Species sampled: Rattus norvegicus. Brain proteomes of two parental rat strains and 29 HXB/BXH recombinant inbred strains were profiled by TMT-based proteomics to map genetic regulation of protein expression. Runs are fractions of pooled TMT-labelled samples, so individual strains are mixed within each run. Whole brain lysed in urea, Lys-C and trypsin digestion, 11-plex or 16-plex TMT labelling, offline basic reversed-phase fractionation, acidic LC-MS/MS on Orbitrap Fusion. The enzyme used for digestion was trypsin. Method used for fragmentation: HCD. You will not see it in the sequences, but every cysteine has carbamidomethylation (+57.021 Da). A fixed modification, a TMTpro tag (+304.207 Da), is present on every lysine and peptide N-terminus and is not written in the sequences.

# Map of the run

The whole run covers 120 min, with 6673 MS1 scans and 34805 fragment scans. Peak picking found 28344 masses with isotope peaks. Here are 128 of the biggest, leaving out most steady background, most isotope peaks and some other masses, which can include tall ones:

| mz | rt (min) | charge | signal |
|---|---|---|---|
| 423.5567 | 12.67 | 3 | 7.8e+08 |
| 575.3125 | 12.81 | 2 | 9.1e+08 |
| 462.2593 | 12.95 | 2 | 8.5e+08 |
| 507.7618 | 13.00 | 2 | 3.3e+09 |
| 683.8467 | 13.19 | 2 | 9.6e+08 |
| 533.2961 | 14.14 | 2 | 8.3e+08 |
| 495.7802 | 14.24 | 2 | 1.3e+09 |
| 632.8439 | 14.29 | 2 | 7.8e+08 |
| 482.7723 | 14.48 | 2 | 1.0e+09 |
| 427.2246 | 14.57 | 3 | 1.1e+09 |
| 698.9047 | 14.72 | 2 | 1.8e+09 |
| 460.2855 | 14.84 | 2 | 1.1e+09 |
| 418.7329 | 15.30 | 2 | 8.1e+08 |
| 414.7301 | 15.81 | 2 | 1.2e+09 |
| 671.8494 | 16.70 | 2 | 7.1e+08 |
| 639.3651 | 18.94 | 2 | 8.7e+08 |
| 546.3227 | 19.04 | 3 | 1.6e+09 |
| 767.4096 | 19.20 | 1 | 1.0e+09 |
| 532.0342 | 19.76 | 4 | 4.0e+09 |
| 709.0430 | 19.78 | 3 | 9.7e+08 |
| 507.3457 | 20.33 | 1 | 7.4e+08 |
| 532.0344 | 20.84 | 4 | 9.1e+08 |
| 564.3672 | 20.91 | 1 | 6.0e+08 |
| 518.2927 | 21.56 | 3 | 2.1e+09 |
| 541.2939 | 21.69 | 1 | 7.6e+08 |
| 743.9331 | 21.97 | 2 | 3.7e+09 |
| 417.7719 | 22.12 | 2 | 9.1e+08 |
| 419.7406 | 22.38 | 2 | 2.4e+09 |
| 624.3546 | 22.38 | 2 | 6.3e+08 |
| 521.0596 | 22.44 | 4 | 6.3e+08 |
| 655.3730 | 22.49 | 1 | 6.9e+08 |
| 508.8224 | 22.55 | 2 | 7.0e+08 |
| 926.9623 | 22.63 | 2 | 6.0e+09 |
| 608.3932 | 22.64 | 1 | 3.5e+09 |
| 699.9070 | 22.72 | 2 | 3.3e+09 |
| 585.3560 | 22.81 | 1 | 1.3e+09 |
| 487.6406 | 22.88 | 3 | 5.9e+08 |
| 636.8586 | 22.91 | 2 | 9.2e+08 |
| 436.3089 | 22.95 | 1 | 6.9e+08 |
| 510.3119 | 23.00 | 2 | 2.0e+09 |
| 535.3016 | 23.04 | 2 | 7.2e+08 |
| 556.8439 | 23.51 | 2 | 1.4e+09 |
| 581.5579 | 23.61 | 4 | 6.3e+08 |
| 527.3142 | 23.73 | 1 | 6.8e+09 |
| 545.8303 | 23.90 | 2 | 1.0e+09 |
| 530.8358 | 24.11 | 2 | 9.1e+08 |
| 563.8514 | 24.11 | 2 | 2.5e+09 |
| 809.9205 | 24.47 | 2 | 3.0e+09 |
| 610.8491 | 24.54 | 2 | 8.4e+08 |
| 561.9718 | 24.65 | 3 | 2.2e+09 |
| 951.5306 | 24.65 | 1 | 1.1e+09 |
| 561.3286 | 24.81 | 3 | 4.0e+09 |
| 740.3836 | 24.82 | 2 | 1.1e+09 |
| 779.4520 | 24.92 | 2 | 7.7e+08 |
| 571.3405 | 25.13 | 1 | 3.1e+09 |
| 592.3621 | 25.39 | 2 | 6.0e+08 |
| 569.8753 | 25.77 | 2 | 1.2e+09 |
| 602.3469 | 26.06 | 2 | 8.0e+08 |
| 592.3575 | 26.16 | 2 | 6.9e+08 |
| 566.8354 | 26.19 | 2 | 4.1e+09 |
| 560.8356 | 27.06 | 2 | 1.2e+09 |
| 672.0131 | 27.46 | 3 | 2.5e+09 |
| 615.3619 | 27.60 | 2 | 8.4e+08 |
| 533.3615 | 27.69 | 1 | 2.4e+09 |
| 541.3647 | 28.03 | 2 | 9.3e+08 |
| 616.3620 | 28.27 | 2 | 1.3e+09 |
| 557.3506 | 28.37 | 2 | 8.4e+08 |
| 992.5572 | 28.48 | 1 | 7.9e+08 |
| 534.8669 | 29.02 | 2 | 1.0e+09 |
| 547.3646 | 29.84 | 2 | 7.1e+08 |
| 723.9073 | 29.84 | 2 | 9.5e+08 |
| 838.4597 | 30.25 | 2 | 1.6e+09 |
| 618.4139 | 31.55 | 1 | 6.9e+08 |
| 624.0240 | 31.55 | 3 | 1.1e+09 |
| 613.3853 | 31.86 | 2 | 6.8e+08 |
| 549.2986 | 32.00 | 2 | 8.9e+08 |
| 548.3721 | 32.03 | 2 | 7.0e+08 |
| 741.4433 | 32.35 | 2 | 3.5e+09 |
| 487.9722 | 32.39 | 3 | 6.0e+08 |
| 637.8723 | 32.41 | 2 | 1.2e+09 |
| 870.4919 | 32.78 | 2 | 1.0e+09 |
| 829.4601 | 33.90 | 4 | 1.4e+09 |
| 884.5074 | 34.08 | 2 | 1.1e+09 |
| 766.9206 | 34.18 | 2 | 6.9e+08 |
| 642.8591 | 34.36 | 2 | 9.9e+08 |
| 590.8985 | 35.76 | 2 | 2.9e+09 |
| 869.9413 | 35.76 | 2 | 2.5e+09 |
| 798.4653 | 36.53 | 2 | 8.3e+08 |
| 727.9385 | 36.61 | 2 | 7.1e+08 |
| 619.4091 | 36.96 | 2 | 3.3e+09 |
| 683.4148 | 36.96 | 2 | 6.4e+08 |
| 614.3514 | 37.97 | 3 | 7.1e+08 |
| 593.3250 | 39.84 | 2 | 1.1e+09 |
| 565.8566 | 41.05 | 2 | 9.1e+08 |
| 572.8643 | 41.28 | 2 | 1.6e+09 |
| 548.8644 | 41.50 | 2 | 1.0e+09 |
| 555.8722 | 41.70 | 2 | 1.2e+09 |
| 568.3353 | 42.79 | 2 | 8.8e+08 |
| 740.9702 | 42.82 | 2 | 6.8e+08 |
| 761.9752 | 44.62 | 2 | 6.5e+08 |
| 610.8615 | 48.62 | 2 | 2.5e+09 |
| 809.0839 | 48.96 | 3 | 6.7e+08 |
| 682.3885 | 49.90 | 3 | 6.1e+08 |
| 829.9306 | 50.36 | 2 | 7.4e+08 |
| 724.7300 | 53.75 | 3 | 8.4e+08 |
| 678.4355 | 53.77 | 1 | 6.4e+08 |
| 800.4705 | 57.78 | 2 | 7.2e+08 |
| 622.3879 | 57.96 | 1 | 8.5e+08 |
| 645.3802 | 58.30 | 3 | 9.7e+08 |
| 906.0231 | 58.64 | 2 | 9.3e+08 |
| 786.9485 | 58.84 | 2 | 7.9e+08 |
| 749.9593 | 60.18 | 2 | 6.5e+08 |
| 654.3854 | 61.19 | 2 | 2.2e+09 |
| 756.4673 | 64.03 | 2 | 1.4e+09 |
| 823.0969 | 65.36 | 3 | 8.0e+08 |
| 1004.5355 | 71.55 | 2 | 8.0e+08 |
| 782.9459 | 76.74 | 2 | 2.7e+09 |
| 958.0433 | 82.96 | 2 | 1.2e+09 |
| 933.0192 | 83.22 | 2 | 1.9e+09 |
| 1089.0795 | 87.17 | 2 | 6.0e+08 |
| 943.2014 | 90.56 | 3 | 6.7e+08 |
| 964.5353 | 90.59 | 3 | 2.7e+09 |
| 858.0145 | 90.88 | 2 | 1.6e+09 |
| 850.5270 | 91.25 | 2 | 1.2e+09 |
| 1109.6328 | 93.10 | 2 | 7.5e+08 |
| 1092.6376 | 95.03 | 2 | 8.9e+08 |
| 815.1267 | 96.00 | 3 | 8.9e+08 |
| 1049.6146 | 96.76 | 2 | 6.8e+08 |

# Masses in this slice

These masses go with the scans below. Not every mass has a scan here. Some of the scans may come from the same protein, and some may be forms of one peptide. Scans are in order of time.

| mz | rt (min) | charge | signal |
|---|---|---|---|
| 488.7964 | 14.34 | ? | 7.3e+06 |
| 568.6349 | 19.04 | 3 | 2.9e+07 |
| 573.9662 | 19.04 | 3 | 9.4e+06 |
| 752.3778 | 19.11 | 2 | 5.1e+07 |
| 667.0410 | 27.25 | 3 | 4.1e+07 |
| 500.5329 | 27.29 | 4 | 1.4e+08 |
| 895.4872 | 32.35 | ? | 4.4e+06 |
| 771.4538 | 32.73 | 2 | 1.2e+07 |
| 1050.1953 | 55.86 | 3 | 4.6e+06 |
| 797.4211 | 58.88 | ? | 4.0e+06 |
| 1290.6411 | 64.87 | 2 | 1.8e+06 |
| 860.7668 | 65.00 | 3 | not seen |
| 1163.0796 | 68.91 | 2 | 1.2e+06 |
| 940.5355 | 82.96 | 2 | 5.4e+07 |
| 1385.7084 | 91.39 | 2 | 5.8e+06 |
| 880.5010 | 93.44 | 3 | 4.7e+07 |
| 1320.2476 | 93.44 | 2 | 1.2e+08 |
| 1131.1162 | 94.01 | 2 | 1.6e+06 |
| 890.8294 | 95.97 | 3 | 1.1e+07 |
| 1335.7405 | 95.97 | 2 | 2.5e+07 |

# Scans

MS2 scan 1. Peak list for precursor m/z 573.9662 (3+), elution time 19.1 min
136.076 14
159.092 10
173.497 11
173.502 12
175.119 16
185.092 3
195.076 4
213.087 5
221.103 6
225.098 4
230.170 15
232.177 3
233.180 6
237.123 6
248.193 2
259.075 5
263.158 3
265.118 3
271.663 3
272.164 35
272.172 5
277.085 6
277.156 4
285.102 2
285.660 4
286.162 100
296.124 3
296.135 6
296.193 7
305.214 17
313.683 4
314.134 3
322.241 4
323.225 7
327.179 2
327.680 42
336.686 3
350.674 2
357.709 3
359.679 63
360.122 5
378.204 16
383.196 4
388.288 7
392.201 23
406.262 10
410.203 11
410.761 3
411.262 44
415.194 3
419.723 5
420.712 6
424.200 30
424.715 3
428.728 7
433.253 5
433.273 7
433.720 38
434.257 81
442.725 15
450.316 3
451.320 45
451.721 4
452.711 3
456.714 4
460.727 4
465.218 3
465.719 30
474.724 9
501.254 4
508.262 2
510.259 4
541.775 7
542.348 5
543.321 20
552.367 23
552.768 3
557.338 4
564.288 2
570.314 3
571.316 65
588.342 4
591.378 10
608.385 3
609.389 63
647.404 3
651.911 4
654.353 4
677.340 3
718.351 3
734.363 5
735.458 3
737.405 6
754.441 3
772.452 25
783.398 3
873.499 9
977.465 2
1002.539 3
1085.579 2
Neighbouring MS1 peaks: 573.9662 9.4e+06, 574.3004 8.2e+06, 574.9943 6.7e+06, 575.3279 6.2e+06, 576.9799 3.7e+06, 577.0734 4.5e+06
Peak assignments:
286.162	b2++
434.257	b1
571.316	b2
359.679	b3++
609.389	y3
451.320	y1
465.719	b5-H2O++
424.200	b4++
772.452	y4
552.367	y2
543.321	a2
305.214	whole tag
136.076	Imm-Y
406.262	a1
591.378	y3-H2O
873.499	y5
474.724	b5++
296.193	y3-H2O++
237.123	int TY-CO
277.085	int M(ox)E
259.075	int M(ox)E-H2O
654.353	b3-CH4SO
277.156	b2-H2O++
783.398	b4-CH4SO
754.441	y4-H2O
415.194	b4-H2O++
718.351	b3
265.118	int TY
1002.539	y6
1085.579	y7-CH4SO
350.674	b3-H2O++
285.102	int HM(ox)
Ranking: {"EHM(ox)ETYGTK": "99%"}

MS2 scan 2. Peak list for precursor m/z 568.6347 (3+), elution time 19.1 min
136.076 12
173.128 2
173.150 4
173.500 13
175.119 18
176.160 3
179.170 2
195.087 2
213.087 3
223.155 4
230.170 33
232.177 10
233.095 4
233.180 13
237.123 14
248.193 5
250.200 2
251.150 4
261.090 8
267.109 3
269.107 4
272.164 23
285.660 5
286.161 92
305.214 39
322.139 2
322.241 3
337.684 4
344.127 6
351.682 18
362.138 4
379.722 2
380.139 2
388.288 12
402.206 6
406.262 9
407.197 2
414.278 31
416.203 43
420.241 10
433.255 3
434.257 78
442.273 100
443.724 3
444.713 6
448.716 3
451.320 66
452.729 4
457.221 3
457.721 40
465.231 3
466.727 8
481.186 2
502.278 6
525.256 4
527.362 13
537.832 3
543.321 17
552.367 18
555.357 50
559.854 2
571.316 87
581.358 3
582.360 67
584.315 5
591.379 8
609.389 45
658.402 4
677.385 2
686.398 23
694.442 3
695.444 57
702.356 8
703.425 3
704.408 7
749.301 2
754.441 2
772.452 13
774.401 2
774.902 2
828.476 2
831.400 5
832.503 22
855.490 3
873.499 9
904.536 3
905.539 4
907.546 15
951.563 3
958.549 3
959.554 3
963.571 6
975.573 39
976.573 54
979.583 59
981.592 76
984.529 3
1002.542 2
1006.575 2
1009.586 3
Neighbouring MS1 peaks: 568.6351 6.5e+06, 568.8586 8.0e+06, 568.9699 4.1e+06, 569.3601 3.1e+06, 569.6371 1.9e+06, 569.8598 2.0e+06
Against scan 1, this peptide measures about 15.99 Da lighter. Recurring here: that scan's b2, b2++, y1, y2, y3, y4, y5 and y6. Shifted by that mass, divided by the ion's charge: that scan's b3 to 702.356, b3++ to 351.682, b4++ to 416.203, b5++ to 466.727.
Peak assignments:
286.161	b2++
571.316	b2
434.257	b1
451.320	y1
609.389	y3
416.203	b4++
457.721	b5-H2O++
305.214	whole tag
552.367	y2
351.682	b3++
543.321	a2
772.452	y4
136.076	Imm-Y
406.262	a1
873.499	y5
591.379	y3-H2O
702.356	b3
466.727	b5++
344.127	int MET-H2O
831.400	b4
362.138	int MET
984.529	y6-H2O
855.490	y5-H2O
407.197	b4-H2O++
1002.542	y6
754.441	y4-H2O
322.139	int TYG
Ranking: {"EHMETYGTK": "99%"}

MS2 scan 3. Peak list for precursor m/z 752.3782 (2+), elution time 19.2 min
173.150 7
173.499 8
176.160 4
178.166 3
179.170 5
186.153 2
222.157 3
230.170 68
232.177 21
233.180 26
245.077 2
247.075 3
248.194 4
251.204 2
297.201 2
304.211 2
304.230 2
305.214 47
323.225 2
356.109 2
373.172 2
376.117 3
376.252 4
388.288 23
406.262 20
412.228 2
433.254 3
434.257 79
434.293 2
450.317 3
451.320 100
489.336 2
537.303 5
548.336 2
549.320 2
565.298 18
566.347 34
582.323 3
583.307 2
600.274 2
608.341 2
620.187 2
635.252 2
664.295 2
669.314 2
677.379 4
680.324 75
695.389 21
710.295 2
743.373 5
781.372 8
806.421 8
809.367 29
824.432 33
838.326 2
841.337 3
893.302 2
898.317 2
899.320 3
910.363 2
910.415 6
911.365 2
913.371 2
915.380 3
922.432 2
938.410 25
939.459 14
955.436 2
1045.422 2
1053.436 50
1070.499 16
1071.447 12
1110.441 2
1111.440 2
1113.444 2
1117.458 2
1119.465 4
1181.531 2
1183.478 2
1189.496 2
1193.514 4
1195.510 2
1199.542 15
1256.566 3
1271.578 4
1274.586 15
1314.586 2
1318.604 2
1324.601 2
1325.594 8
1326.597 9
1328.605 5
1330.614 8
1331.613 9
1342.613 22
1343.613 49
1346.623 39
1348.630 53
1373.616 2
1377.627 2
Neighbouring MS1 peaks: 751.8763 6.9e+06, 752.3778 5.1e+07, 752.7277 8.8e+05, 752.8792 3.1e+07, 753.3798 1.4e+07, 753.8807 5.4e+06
Peak assignments:
451.320	y1
434.257	b1
680.324	b3
1053.436	b6
305.214	whole tag
566.347	y2
824.432	y4
809.367	b4
938.410	b5
695.389	y3
406.262	a1
565.298	b2
1070.499	y6
939.459	y5
806.421	y4-H2O
781.372	a4
910.415	a5
537.303	a2
743.373	prec-H2O++
677.379	y3-H2O
247.075	int MD
376.117	int MDE
548.336	y2-H2O
434.293	y1-NH3
549.320	y2-NH3
245.077	int DE
922.432	y5-NH3
Ranking: {"EMDEEDK": "99%"}

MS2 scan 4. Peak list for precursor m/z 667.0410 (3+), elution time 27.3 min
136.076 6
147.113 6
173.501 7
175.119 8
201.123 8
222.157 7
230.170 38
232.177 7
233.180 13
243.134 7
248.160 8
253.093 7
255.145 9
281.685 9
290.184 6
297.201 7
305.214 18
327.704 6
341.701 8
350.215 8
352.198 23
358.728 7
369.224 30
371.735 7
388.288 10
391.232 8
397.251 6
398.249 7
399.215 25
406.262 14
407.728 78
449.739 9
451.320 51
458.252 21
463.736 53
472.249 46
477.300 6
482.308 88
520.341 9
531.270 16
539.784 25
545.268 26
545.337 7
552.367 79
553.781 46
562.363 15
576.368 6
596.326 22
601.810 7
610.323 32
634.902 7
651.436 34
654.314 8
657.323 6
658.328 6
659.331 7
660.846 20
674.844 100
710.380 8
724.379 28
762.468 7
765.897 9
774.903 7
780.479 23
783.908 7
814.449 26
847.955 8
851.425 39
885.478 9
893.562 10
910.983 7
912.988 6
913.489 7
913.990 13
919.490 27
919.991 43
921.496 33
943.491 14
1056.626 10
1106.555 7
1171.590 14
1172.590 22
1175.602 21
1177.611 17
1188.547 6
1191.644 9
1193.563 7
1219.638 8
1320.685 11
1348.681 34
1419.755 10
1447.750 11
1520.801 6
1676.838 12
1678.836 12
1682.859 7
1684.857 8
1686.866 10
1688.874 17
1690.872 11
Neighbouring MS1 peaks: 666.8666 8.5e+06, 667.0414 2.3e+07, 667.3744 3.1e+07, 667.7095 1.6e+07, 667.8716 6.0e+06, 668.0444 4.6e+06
Peak assignments:
674.844	b8++
552.367	y2
407.728	b4++
463.736	b5-NH3++
451.320	y1
553.781	b6++
472.249	b5++
651.436	y3
1348.681	b8
610.323	b7++
724.379	b9++
814.449	b4
545.268	b6-NH3++
399.215	b4-NH3++
780.479	y4
305.214	whole tag
562.363	b2
406.262	b1
943.491	b5
1320.685	a8
1447.750	b9
1419.755	y9-H2O
893.562	y5
1056.626	y6
281.685	b2++
1191.644	a7
765.897	b10-H2O++
341.701	b3-NH3++
710.380	y9-H2O++
350.215	b3++
1219.638	b7
201.123	int VT
243.134	int LE
601.810	b7-NH3++
1106.555	b6
774.903	b10++
253.093	int HD
545.337	b2-NH3
762.468	y4-H2O
136.076	Imm-Y
Ranking: {"TRHDEYLEVTK": "99%"}
Probable co-eluting peptide: TAVCDIPPR (2+, m/z 666.87): y1 175.119, y3 369.224, b2 477.300, y4 482.308, b3 576.368, b5 851.425

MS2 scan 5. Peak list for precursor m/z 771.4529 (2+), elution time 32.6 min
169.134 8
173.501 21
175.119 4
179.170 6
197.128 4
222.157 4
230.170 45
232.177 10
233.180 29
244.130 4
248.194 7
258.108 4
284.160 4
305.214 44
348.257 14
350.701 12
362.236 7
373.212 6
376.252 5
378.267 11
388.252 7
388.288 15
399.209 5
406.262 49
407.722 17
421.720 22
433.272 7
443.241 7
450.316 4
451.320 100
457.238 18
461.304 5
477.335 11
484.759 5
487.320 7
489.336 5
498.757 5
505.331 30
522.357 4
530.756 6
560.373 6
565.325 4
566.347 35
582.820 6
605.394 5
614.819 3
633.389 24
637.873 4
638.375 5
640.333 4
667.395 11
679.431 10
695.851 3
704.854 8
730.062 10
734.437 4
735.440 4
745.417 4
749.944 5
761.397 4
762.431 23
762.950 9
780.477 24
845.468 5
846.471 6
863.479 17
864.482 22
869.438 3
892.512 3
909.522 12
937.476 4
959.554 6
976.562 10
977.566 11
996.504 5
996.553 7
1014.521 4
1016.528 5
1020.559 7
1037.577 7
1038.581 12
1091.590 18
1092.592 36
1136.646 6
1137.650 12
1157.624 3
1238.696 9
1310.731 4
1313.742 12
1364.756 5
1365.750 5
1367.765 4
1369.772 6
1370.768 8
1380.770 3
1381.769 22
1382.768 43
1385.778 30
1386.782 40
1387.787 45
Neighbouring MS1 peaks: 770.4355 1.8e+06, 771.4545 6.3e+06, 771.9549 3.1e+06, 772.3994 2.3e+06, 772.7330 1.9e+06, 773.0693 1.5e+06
Peak assignments:
451.320	y1
406.262	b1
305.214	whole tag
566.347	y2
505.331	b2
633.389	b3
780.477	y4
762.431	b4
1091.590	b7
863.479	b5
909.522	y5
977.566	b6 13C
378.267	a1
477.335	a2
679.431	y3
976.562	b6
487.320	b2-H2O
1037.577	y6
1020.559	y6-NH3
1136.646	y7
845.468	b5-H2O
605.394	a3
734.437	a4
Ranking: {"TVQETIDK": "99%"}

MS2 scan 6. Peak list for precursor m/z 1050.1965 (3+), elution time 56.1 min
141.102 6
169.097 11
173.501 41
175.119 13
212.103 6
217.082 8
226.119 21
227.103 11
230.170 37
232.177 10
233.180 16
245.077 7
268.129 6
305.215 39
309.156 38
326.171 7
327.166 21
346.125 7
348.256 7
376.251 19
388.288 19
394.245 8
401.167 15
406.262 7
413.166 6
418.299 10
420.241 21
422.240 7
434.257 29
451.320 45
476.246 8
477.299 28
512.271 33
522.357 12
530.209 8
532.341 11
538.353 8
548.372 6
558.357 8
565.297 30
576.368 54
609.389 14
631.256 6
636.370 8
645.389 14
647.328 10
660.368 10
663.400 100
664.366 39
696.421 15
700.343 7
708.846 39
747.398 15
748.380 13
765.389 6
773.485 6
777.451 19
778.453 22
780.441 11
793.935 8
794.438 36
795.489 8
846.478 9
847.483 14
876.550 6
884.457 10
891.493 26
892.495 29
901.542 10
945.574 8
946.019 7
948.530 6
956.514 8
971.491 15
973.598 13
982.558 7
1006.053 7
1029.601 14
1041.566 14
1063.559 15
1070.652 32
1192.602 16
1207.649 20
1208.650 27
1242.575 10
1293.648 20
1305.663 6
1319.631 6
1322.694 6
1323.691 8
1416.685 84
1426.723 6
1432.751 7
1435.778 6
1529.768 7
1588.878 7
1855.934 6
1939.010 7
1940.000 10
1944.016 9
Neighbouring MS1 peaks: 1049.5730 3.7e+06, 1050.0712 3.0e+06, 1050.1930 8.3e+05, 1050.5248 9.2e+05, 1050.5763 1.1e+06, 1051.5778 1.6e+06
Peak assignments:
663.400	b4
1416.685	y14
576.368	b3
708.846	y14++
305.215	whole tag
477.299	b2
226.119	int PAG
327.166	int TPAG
1293.648	b10
376.251	b1
1192.602	b9
1063.559	b8
747.398	y7
971.491	y9
401.167	int PSTD
645.389	b4-H2O
847.483	b6
175.119	y1
884.457	y8
660.368	y6
558.357	b3-H2O
476.246	y4
530.209	int PSTDE
346.125	int TDE
348.256	a1
1529.768	y15
548.372	a3
631.256	int PSTDET
1319.631	y13
212.103	int PGG
948.530	b7
765.389	y15++
1855.934	y19
Ranking: {"ATVSPSTDETPAGTLPGGSFSHSALSVDR": "99%"}
Probable co-eluting peptide: EMVLNPEGEVSSAK (2+, m/z 1049.57): y1 451.320, y2 522.357, b2 565.297, y3 609.389, b3 664.366, y4 696.421, b4 777.451, y5 795.489, b5 891.493, y9 1207.649

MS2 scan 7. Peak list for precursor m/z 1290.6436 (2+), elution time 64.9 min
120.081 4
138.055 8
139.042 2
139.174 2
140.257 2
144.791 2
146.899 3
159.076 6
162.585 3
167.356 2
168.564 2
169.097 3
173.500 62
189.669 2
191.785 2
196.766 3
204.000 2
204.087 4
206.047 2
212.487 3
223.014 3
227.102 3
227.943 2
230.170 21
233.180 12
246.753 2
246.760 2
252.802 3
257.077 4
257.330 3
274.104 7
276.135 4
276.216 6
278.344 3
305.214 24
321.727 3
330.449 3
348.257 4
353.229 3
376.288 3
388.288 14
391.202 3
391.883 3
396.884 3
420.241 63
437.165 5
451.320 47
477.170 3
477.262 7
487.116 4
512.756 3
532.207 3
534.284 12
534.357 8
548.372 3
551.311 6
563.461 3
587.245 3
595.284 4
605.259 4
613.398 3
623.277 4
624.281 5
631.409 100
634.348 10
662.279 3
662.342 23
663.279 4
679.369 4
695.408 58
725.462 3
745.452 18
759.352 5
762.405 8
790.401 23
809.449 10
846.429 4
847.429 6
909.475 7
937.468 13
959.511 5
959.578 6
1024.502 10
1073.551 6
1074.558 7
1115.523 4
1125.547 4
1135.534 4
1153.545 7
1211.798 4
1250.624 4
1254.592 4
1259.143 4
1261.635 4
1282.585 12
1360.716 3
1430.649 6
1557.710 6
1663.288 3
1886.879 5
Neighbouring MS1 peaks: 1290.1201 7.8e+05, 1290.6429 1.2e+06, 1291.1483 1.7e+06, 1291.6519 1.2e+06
Peak assignments:
631.409	y3-CH4SO
420.241	b1
695.408	y3
451.320	y1
305.214	whole tag
790.401	b5
662.342	b4
745.452	y4-CH4SO
937.468	b6
534.284	b3
1282.585	b9
634.348	a4
809.449	y4
1024.502	b7
534.357	y2-CH4SO
762.405	a5
1153.545	b8
909.475	a6
477.262	b2
959.578	y6-CH4SO
1557.710	b11
1254.592	a9
1125.547	a8
120.081	Imm-F
1135.534	b8-H2O
Ranking: {"DGGQQFSEEFQTLNPM(ox)K": "99%"}

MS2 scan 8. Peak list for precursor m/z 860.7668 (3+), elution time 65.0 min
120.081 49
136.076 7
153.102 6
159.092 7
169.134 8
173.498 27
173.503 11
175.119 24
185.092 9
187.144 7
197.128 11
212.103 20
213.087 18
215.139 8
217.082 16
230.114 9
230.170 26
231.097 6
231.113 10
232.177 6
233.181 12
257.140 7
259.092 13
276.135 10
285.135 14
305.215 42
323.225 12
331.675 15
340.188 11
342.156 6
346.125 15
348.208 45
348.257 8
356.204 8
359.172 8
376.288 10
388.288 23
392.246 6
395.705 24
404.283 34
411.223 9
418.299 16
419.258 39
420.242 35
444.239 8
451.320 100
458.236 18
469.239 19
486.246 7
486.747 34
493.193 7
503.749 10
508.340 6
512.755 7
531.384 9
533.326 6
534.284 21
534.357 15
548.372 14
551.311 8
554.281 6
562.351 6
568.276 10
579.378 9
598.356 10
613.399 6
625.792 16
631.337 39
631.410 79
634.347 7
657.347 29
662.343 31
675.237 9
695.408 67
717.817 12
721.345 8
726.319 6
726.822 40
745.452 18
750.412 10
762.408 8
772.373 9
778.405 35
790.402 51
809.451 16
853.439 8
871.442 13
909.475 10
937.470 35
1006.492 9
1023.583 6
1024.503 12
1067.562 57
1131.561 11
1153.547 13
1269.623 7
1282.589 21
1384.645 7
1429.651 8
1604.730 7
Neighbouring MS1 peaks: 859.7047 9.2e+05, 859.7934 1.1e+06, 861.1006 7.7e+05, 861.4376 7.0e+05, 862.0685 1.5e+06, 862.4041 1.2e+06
Same neutral mass as scan 7, in a different charge state and at about the same time. Recurring here: scan 7's b5, b6, b7, b8, b9, y1, y3 and y4.
Peak assignments:
451.320	y1
631.410	y3-CH4SO
695.408	y3
790.402	b5
120.081	Imm-F
348.208	y3++
305.215	whole tag
420.242	b1
937.470	b6
662.343	b4
534.284	b3
1282.589	b9
745.452	y4-CH4SO
809.451	y4
534.357	y2-CH4SO
346.125	int SEE
1153.547	b8
1024.503	b7
909.475	a6
598.356	y2
1006.492	b7-H2O
762.408	a5
1429.651	b10
493.193	int FSEE
634.347	a4
1023.583	y6
392.246	a1
Ranking: {"DGGQQFSEEFQTLNPM(ox)K": "99%"}
Probable co-eluting peptide: NPDFHGYDSDPVVDVWNM(ox)R (3+, m/z 861.73): y1 175.119, b3 631.337, y5 721.345, b4 778.405, y9 1131.561

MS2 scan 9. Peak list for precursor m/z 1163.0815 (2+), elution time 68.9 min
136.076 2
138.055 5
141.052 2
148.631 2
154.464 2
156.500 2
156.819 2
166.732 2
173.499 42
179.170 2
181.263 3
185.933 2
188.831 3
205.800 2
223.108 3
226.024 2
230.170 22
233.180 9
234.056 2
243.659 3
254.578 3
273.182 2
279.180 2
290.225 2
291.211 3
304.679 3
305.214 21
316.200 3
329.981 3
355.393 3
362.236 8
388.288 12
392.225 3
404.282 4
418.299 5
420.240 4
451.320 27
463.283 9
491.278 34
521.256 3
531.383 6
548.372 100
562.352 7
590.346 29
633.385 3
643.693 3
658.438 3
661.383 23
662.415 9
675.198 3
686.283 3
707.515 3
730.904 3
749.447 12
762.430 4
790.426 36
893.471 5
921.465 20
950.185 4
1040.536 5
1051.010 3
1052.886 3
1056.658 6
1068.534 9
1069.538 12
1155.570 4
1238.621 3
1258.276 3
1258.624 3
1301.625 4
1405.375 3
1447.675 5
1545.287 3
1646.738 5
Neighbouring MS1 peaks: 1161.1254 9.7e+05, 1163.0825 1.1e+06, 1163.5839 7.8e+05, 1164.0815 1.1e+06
Peak assignments:
548.372	y2
790.426	b5
491.278	b2
590.346	b3
451.320	y1
661.383	b4
305.214	whole tag
921.465	b6
749.447	y4
463.283	a2
662.415	y3
1068.534	b7
362.236	b1
562.352	a3
893.471	a6
1040.536	a7
1447.675	b10
1155.570	b8
762.430	a5
633.385	a4
136.076	Imm-Y
Ranking: {"GEVAEMFSYEESNPK": "99%"}

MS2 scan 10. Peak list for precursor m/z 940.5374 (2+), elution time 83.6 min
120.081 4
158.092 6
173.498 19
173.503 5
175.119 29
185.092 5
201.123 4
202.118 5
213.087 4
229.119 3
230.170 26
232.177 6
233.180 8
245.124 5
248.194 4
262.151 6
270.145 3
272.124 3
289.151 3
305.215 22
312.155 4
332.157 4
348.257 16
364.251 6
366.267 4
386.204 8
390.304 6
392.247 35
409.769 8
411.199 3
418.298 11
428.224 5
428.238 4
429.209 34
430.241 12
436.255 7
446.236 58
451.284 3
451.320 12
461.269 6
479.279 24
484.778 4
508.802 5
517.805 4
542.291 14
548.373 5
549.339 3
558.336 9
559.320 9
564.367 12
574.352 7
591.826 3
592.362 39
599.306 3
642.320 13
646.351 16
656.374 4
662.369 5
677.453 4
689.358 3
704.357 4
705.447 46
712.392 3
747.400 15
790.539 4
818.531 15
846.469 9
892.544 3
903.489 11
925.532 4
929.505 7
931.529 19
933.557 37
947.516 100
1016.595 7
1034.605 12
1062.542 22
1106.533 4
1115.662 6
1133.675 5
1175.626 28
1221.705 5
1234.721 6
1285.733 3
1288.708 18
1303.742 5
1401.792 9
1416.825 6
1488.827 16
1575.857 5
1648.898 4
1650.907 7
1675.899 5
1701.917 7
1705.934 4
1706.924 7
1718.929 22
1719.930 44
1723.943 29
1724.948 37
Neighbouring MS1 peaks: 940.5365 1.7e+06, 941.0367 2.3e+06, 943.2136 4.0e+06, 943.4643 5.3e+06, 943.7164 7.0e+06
Peak assignments:
947.516	y9
446.236	y4
705.447	b4
592.362	b3
933.557	b6
392.247	b1
429.209	y4-NH3
175.119	y1
1175.626	y11
479.279	b2
305.215	whole tag
1062.542	y10
931.529	prec-H2O++
1288.708	y12
646.351	y6
1488.827	y14
818.531	b5
747.400	y7
542.291	y5-NH3
564.367	a3
1034.605	b7
559.320	y5
1401.792	y13
846.469	y8
1016.595	b7-H2O
574.352	b3-H2O
929.505	y9-H2O
1115.662	b8-H2O
461.269	b2-H2O
262.151	y2
364.251	a1
1234.721	b9
1416.825	b11-H2O
158.092	y1-NH3
245.124	y2-NH3
1133.675	b8
428.224	y4-H2O
185.092	int PS
1303.742	b10-H2O
201.123	int SL
677.453	a4
790.539	a5
332.157	y3-NH3
229.119	int LD
451.284	a2
272.124	int PSS
Ranking: {"SSLLLDTVTSIPSSR": "99%"}

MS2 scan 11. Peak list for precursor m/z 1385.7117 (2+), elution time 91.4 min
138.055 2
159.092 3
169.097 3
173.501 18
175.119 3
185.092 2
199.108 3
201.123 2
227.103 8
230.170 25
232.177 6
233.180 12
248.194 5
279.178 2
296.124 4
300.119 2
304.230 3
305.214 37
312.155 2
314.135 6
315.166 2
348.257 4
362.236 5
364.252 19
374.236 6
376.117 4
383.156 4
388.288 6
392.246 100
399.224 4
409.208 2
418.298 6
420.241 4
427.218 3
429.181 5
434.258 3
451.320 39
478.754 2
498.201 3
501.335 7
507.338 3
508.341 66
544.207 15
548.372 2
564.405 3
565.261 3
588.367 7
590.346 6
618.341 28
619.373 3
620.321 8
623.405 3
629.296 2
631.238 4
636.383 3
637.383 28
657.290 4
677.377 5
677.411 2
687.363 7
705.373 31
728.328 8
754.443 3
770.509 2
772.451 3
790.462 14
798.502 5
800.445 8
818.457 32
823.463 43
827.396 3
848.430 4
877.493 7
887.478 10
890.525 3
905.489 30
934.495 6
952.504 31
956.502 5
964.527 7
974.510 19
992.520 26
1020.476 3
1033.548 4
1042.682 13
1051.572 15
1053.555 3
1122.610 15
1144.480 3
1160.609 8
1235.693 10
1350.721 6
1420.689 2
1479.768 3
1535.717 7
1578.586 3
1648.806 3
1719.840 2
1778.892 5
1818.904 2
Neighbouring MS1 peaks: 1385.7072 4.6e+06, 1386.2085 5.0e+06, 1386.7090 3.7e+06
Peak assignments:
392.246	b1
508.341	y2
823.463	y4
451.320	y1
305.214	whole tag
818.457	b5
952.504	y5
705.373	b4
905.489	b6
618.341	b3
637.383	y3
992.520	b7
974.510	b7-H2O
364.252	a1
1122.610	y7
544.207	int PAMED
1051.572	y6
790.462	a5
887.478	b6-H2O
1235.693	y8
800.445	b5-H2O
227.103	int PE
1160.609	b9
687.363	b4-H2O
877.493	a6
964.527	a7
1535.717	b12
314.135	int PES
934.495	y5-H2O
1350.721	y9
590.346	a3
677.377	a4
429.181	int PAME
1778.892	y13
399.224	int DLAV
376.117	int MED
657.290	int PAMEDL
296.124	int PES-H2O
169.097	int PA
427.218	int PESL
1479.768	y10
619.373	y3-H2O
159.092	Imm-W
1648.806	b13
199.108	int PE-CO
185.092	int SP
1420.689	b11
1719.840	b14
1818.904	b15
201.123	int SL
Ranking: {"SPESLSSPAMEDLAVEWEGK": "99%"}

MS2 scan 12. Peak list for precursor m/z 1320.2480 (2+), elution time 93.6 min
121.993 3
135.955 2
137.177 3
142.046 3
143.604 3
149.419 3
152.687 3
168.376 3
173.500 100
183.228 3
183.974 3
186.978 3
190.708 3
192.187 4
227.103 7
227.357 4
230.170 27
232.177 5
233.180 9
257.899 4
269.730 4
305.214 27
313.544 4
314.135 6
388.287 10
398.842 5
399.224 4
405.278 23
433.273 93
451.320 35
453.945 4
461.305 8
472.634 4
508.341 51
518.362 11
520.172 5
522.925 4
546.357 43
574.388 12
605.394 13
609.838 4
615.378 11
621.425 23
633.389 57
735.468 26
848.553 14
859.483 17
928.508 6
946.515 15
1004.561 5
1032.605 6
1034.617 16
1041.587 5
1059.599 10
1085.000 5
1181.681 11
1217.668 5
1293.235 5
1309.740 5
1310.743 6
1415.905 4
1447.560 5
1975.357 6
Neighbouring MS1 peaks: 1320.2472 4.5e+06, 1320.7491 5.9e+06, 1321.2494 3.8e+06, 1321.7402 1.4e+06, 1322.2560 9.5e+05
Peak assignments:
433.273	b1
633.389	b3
508.341	y2
546.357	b2
451.320	y1
305.214	whole tag
735.468	y4
405.278	a1
621.425	y3
859.483	b5
1034.617	y7
946.515	b6
848.553	y5
605.394	a3
1181.681	y8
615.378	b3-H2O
518.362	a2
1059.599	b7
227.103	int PE
314.135	int SPE
928.508	b6-H2O
1310.743	y9 13C
1217.668	b9
1041.587	b7-H2O
1309.740	y9
Ranking: {"QLSPESLGTLQFGELNLGK": "99%"}

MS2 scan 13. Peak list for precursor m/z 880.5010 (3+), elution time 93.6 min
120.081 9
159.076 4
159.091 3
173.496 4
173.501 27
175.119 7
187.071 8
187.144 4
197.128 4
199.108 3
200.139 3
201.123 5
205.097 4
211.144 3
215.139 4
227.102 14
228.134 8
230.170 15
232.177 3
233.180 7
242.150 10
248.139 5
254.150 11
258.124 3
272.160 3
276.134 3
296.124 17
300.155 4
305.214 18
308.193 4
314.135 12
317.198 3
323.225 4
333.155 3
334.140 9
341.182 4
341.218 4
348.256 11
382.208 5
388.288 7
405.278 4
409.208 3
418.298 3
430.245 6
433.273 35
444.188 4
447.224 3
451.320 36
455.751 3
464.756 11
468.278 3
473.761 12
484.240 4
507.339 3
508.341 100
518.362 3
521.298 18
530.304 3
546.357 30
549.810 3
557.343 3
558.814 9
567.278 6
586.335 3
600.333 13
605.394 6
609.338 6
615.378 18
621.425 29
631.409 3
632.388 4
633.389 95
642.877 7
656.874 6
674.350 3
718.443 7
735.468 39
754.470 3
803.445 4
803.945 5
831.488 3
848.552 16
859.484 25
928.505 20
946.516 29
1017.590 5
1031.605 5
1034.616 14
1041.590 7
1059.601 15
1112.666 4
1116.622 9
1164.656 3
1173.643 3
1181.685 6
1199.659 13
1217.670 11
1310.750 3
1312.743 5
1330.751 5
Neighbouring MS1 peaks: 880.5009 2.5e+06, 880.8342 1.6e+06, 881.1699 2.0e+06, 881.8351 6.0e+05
Same neutral mass as scan 12, at another charge and at about the same time. Recurring here: scan 12's b9, y1, y2, y3, y4, y5, y7 and y8.
Peak assignments:
508.341	y2
633.389	b3
735.468	y4
451.320	y1
433.273	b1
546.357	b2
621.425	y3
946.516	b6
859.484	b5
928.505	b6-H2O
305.214	whole tag
615.378	b3-H2O
296.124	int SPE-H2O
848.552	y5
1059.601	b7
1034.616	y7
227.102	int PE
1199.659	b9-H2O
314.135	int SPE
254.150	int LGT-H2O
1217.670	b9
242.150	int LQ
1116.622	b8
334.140	int FGE
120.081	Imm-F
228.134	int LN
187.071	int GE
1041.590	b7-H2O
718.443	y4-NH3
605.394	a3
1181.685	y8
1031.605	a7
1312.743	b10-H2O
1017.590	y7-NH3
248.139	int QF-CO
1330.751	b10
201.123	int LS
159.076	int GT
197.128	int TL-H2O
187.144	int TL-CO
300.155	int GEL
215.139	int TL
205.097	int FG
484.240	int PESLG
341.218	int LNL
405.278	a1
518.362	a2
276.134	int QF
200.139	int LN-CO
447.224	int FGEL
199.108	int PE-CO
333.155	int QFG
272.160	int LGT
1164.656	y8-NH3
831.488	a5
Ranking: {"QLSPESLGTLQFGELNLGK": "99%"}

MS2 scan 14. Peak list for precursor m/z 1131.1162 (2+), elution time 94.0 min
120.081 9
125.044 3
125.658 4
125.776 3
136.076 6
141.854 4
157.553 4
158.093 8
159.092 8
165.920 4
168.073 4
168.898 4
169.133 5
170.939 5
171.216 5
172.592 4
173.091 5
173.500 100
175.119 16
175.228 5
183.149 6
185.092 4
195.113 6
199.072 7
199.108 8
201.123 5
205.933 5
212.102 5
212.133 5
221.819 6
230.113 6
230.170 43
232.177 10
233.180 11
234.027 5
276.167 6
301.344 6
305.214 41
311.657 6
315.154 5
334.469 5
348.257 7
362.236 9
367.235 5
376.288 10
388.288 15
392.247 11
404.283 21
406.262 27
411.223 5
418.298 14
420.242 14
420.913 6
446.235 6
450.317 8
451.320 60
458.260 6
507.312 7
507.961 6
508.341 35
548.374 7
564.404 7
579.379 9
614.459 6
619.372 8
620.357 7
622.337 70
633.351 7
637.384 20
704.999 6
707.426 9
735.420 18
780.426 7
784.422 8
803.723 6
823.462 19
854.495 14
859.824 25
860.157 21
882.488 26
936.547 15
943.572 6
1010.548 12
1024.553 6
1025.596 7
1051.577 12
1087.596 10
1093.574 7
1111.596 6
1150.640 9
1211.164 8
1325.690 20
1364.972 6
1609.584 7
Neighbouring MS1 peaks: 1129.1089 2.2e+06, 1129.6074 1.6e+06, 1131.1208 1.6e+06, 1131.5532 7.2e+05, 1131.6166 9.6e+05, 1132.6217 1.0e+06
Peak assignments:
622.337	b3
451.320	y1
305.214	whole tag
508.341	y2
406.262	b1
882.488	b5
637.384	y3
1325.690	b9
823.462	y4
735.420	b4
936.547	y5
854.495	a5
1010.548	b6
1051.577	y6
120.081	Imm-F
1150.640	y7
707.426	a4
619.372	y3-H2O
159.092	Imm-W
620.357	y3-NH3
507.312	b2
1111.596	b7
Ranking: {"TTDIFQTVDLWEGK": "99%"}

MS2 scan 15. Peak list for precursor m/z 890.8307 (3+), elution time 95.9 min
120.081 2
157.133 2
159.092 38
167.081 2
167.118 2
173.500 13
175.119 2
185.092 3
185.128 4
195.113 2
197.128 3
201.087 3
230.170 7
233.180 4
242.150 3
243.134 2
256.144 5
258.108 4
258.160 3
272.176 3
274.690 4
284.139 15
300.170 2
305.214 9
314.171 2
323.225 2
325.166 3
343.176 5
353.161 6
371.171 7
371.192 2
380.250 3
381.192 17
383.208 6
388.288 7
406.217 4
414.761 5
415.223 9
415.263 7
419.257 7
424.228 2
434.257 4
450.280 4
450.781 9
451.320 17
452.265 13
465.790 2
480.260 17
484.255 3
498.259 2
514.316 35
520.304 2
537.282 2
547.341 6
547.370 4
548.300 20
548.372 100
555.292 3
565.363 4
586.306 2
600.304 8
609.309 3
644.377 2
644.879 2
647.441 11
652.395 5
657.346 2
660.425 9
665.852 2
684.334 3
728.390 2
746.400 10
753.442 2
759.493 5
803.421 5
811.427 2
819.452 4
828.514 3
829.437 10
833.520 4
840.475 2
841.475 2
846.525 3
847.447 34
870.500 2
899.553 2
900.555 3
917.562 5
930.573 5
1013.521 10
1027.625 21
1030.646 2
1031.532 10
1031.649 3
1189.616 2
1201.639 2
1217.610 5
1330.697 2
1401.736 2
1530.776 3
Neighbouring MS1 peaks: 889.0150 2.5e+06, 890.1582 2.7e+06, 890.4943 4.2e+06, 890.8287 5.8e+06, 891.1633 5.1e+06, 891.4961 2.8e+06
Peak assignments:
548.372	y2
159.092	Imm-W
514.316	y6++
847.447	b5
1027.625	y6
548.300	b2
381.192	int PPW
480.260	int PPWV
451.320	y1
284.139	int PW
647.441	y3
1013.521	b7-H2O
829.437	b5-H2O
746.400	b4
1031.532	b7
305.214	whole tag
371.171	int PSW
419.257	b1
383.208	int PWV
353.161	int PSW-H2O
256.144	int PW-CO
930.573	y5
1217.610	b8
833.520	y4
185.128	int LA
819.452	a5
274.690	y2++
1530.776	b11
185.092	int PS
484.255	int PSWL
684.334	int PSWLAE
201.087	int AE
197.128	int VP
272.176	int WL-CO
555.292	int PSWLA
520.304	a2
1189.616	a8
157.133	int LA-CO
728.390	b4-H2O
314.171	int LAE
167.081	int PS-H2O
1401.736	b10
300.170	int WL
195.113	int PP
465.790	y5++
243.134	int EI
167.118	int PP-CO
1330.697	b9
Ranking: {"NEPTTPSWLAEIPPWVPK": "99%"}
Probable co-eluting peptide: ELLVSALQELEANNSTSNK (3+, m/z 890.16): b2 547.341, y2 565.363, y3 652.395, b3 660.425, y4 753.442, b4 759.493, y5 840.475, b5 846.525, b6 917.562, b7 1030.646

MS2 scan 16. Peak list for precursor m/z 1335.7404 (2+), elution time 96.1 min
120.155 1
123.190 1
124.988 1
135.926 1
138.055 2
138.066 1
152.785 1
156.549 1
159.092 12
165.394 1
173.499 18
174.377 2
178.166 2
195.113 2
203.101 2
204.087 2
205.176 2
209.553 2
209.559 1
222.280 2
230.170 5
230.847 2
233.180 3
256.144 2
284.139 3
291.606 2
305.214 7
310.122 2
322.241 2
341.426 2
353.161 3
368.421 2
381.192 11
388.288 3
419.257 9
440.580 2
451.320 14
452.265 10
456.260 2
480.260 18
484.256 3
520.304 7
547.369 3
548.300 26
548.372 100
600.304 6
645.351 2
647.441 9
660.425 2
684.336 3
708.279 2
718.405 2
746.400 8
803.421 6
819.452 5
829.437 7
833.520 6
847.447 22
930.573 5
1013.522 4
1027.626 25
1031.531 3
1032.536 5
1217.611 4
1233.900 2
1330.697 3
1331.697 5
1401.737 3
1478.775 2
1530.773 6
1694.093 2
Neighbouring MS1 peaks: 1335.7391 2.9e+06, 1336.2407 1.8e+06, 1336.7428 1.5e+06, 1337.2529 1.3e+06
Same neutral mass as scan 15, at another charge and at about the same time. Recurring here: that scan's b10, b11, y1, y2, y3, y4, y5 and y6.
Peak assignments:
548.372	y2
548.300	b2
1027.626	y6
847.447	b5
480.260	int PPWV
451.320	y1
159.092	Imm-W
381.192	int PPW
419.257	b1
647.441	y3
746.400	b4
305.214	whole tag
829.437	b5-H2O
520.304	a2
1530.773	b11
833.520	y4
930.573	y5
819.452	a5
1013.522	b7-H2O
1217.611	b8
684.336	int PSWLAE
1031.531	b7
284.139	int PW
1401.737	b10
1330.697	b9
484.256	int PSWL
645.351	b3
256.144	int PW-CO
718.405	a4
195.113	int PP
203.101	int TT
Ranking: {"NEPTTPSWLAEIPPWVPK": "99%"}

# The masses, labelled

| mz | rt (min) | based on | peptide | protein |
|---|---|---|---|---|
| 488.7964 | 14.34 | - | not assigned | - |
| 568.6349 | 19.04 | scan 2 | EHMETYGTK | Scp2 |
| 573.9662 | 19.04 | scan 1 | EHM(ox)ETYGTK | Scp2 |
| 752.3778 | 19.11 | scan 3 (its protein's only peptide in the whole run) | EMDEEDK | Coiled-coil domain-containing protein 72 (A0A8I5ZV41) (rests on one peptide) |
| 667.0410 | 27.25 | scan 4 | TRHDEYLEVTK | Map1a |
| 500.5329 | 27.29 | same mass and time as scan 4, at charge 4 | TRHDEYLEVTK | Map1a |
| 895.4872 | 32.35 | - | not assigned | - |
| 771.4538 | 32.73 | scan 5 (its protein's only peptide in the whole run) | TVQETIDK | Golga4 (rests on one peptide) |
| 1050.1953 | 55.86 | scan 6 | ATVSPSTDETPAGTLPGGSFSHSALSVDR | Map1a |
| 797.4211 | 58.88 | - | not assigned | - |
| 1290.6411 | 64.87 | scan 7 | DGGQQFSEEFQTLNPM(ox)K | Gstz1 |
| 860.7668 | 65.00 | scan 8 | DGGQQFSEEFQTLNPM(ox)K | Gstz1 |
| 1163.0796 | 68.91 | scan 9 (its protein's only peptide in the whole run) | GEVAEMFSYEESNPK | Hm13 (rests on one peptide) |
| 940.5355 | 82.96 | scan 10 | SSLLLDTVTSIPSSR | Map1a |
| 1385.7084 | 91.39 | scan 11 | SPESLSSPAMEDLAVEWEGK | Map1a |
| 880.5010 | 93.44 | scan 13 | QLSPESLGTLQFGELNLGK | Map1a |
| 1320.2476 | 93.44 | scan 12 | QLSPESLGTLQFGELNLGK | Map1a |
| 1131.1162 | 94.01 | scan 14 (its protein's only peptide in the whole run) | TTDIFQTVDLWEGK | Tagln2 (or a close relative) (rests on one peptide) |
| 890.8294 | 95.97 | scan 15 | NEPTTPSWLAEIPPWVPK | Map1a |
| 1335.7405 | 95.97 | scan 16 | NEPTTPSWLAEIPPWVPK | Map1a |

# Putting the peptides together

- Scans 4, 6, 10, 11, 12, 13, 15 and 16: 6 peptides of Microtubule-associated protein 1A (Map1a, P34926). These scans cover residues 863-877, 1204-1222, 1249-1277, 1301-1320, 1797-1814 and 2181-2191 of its 2774 residues.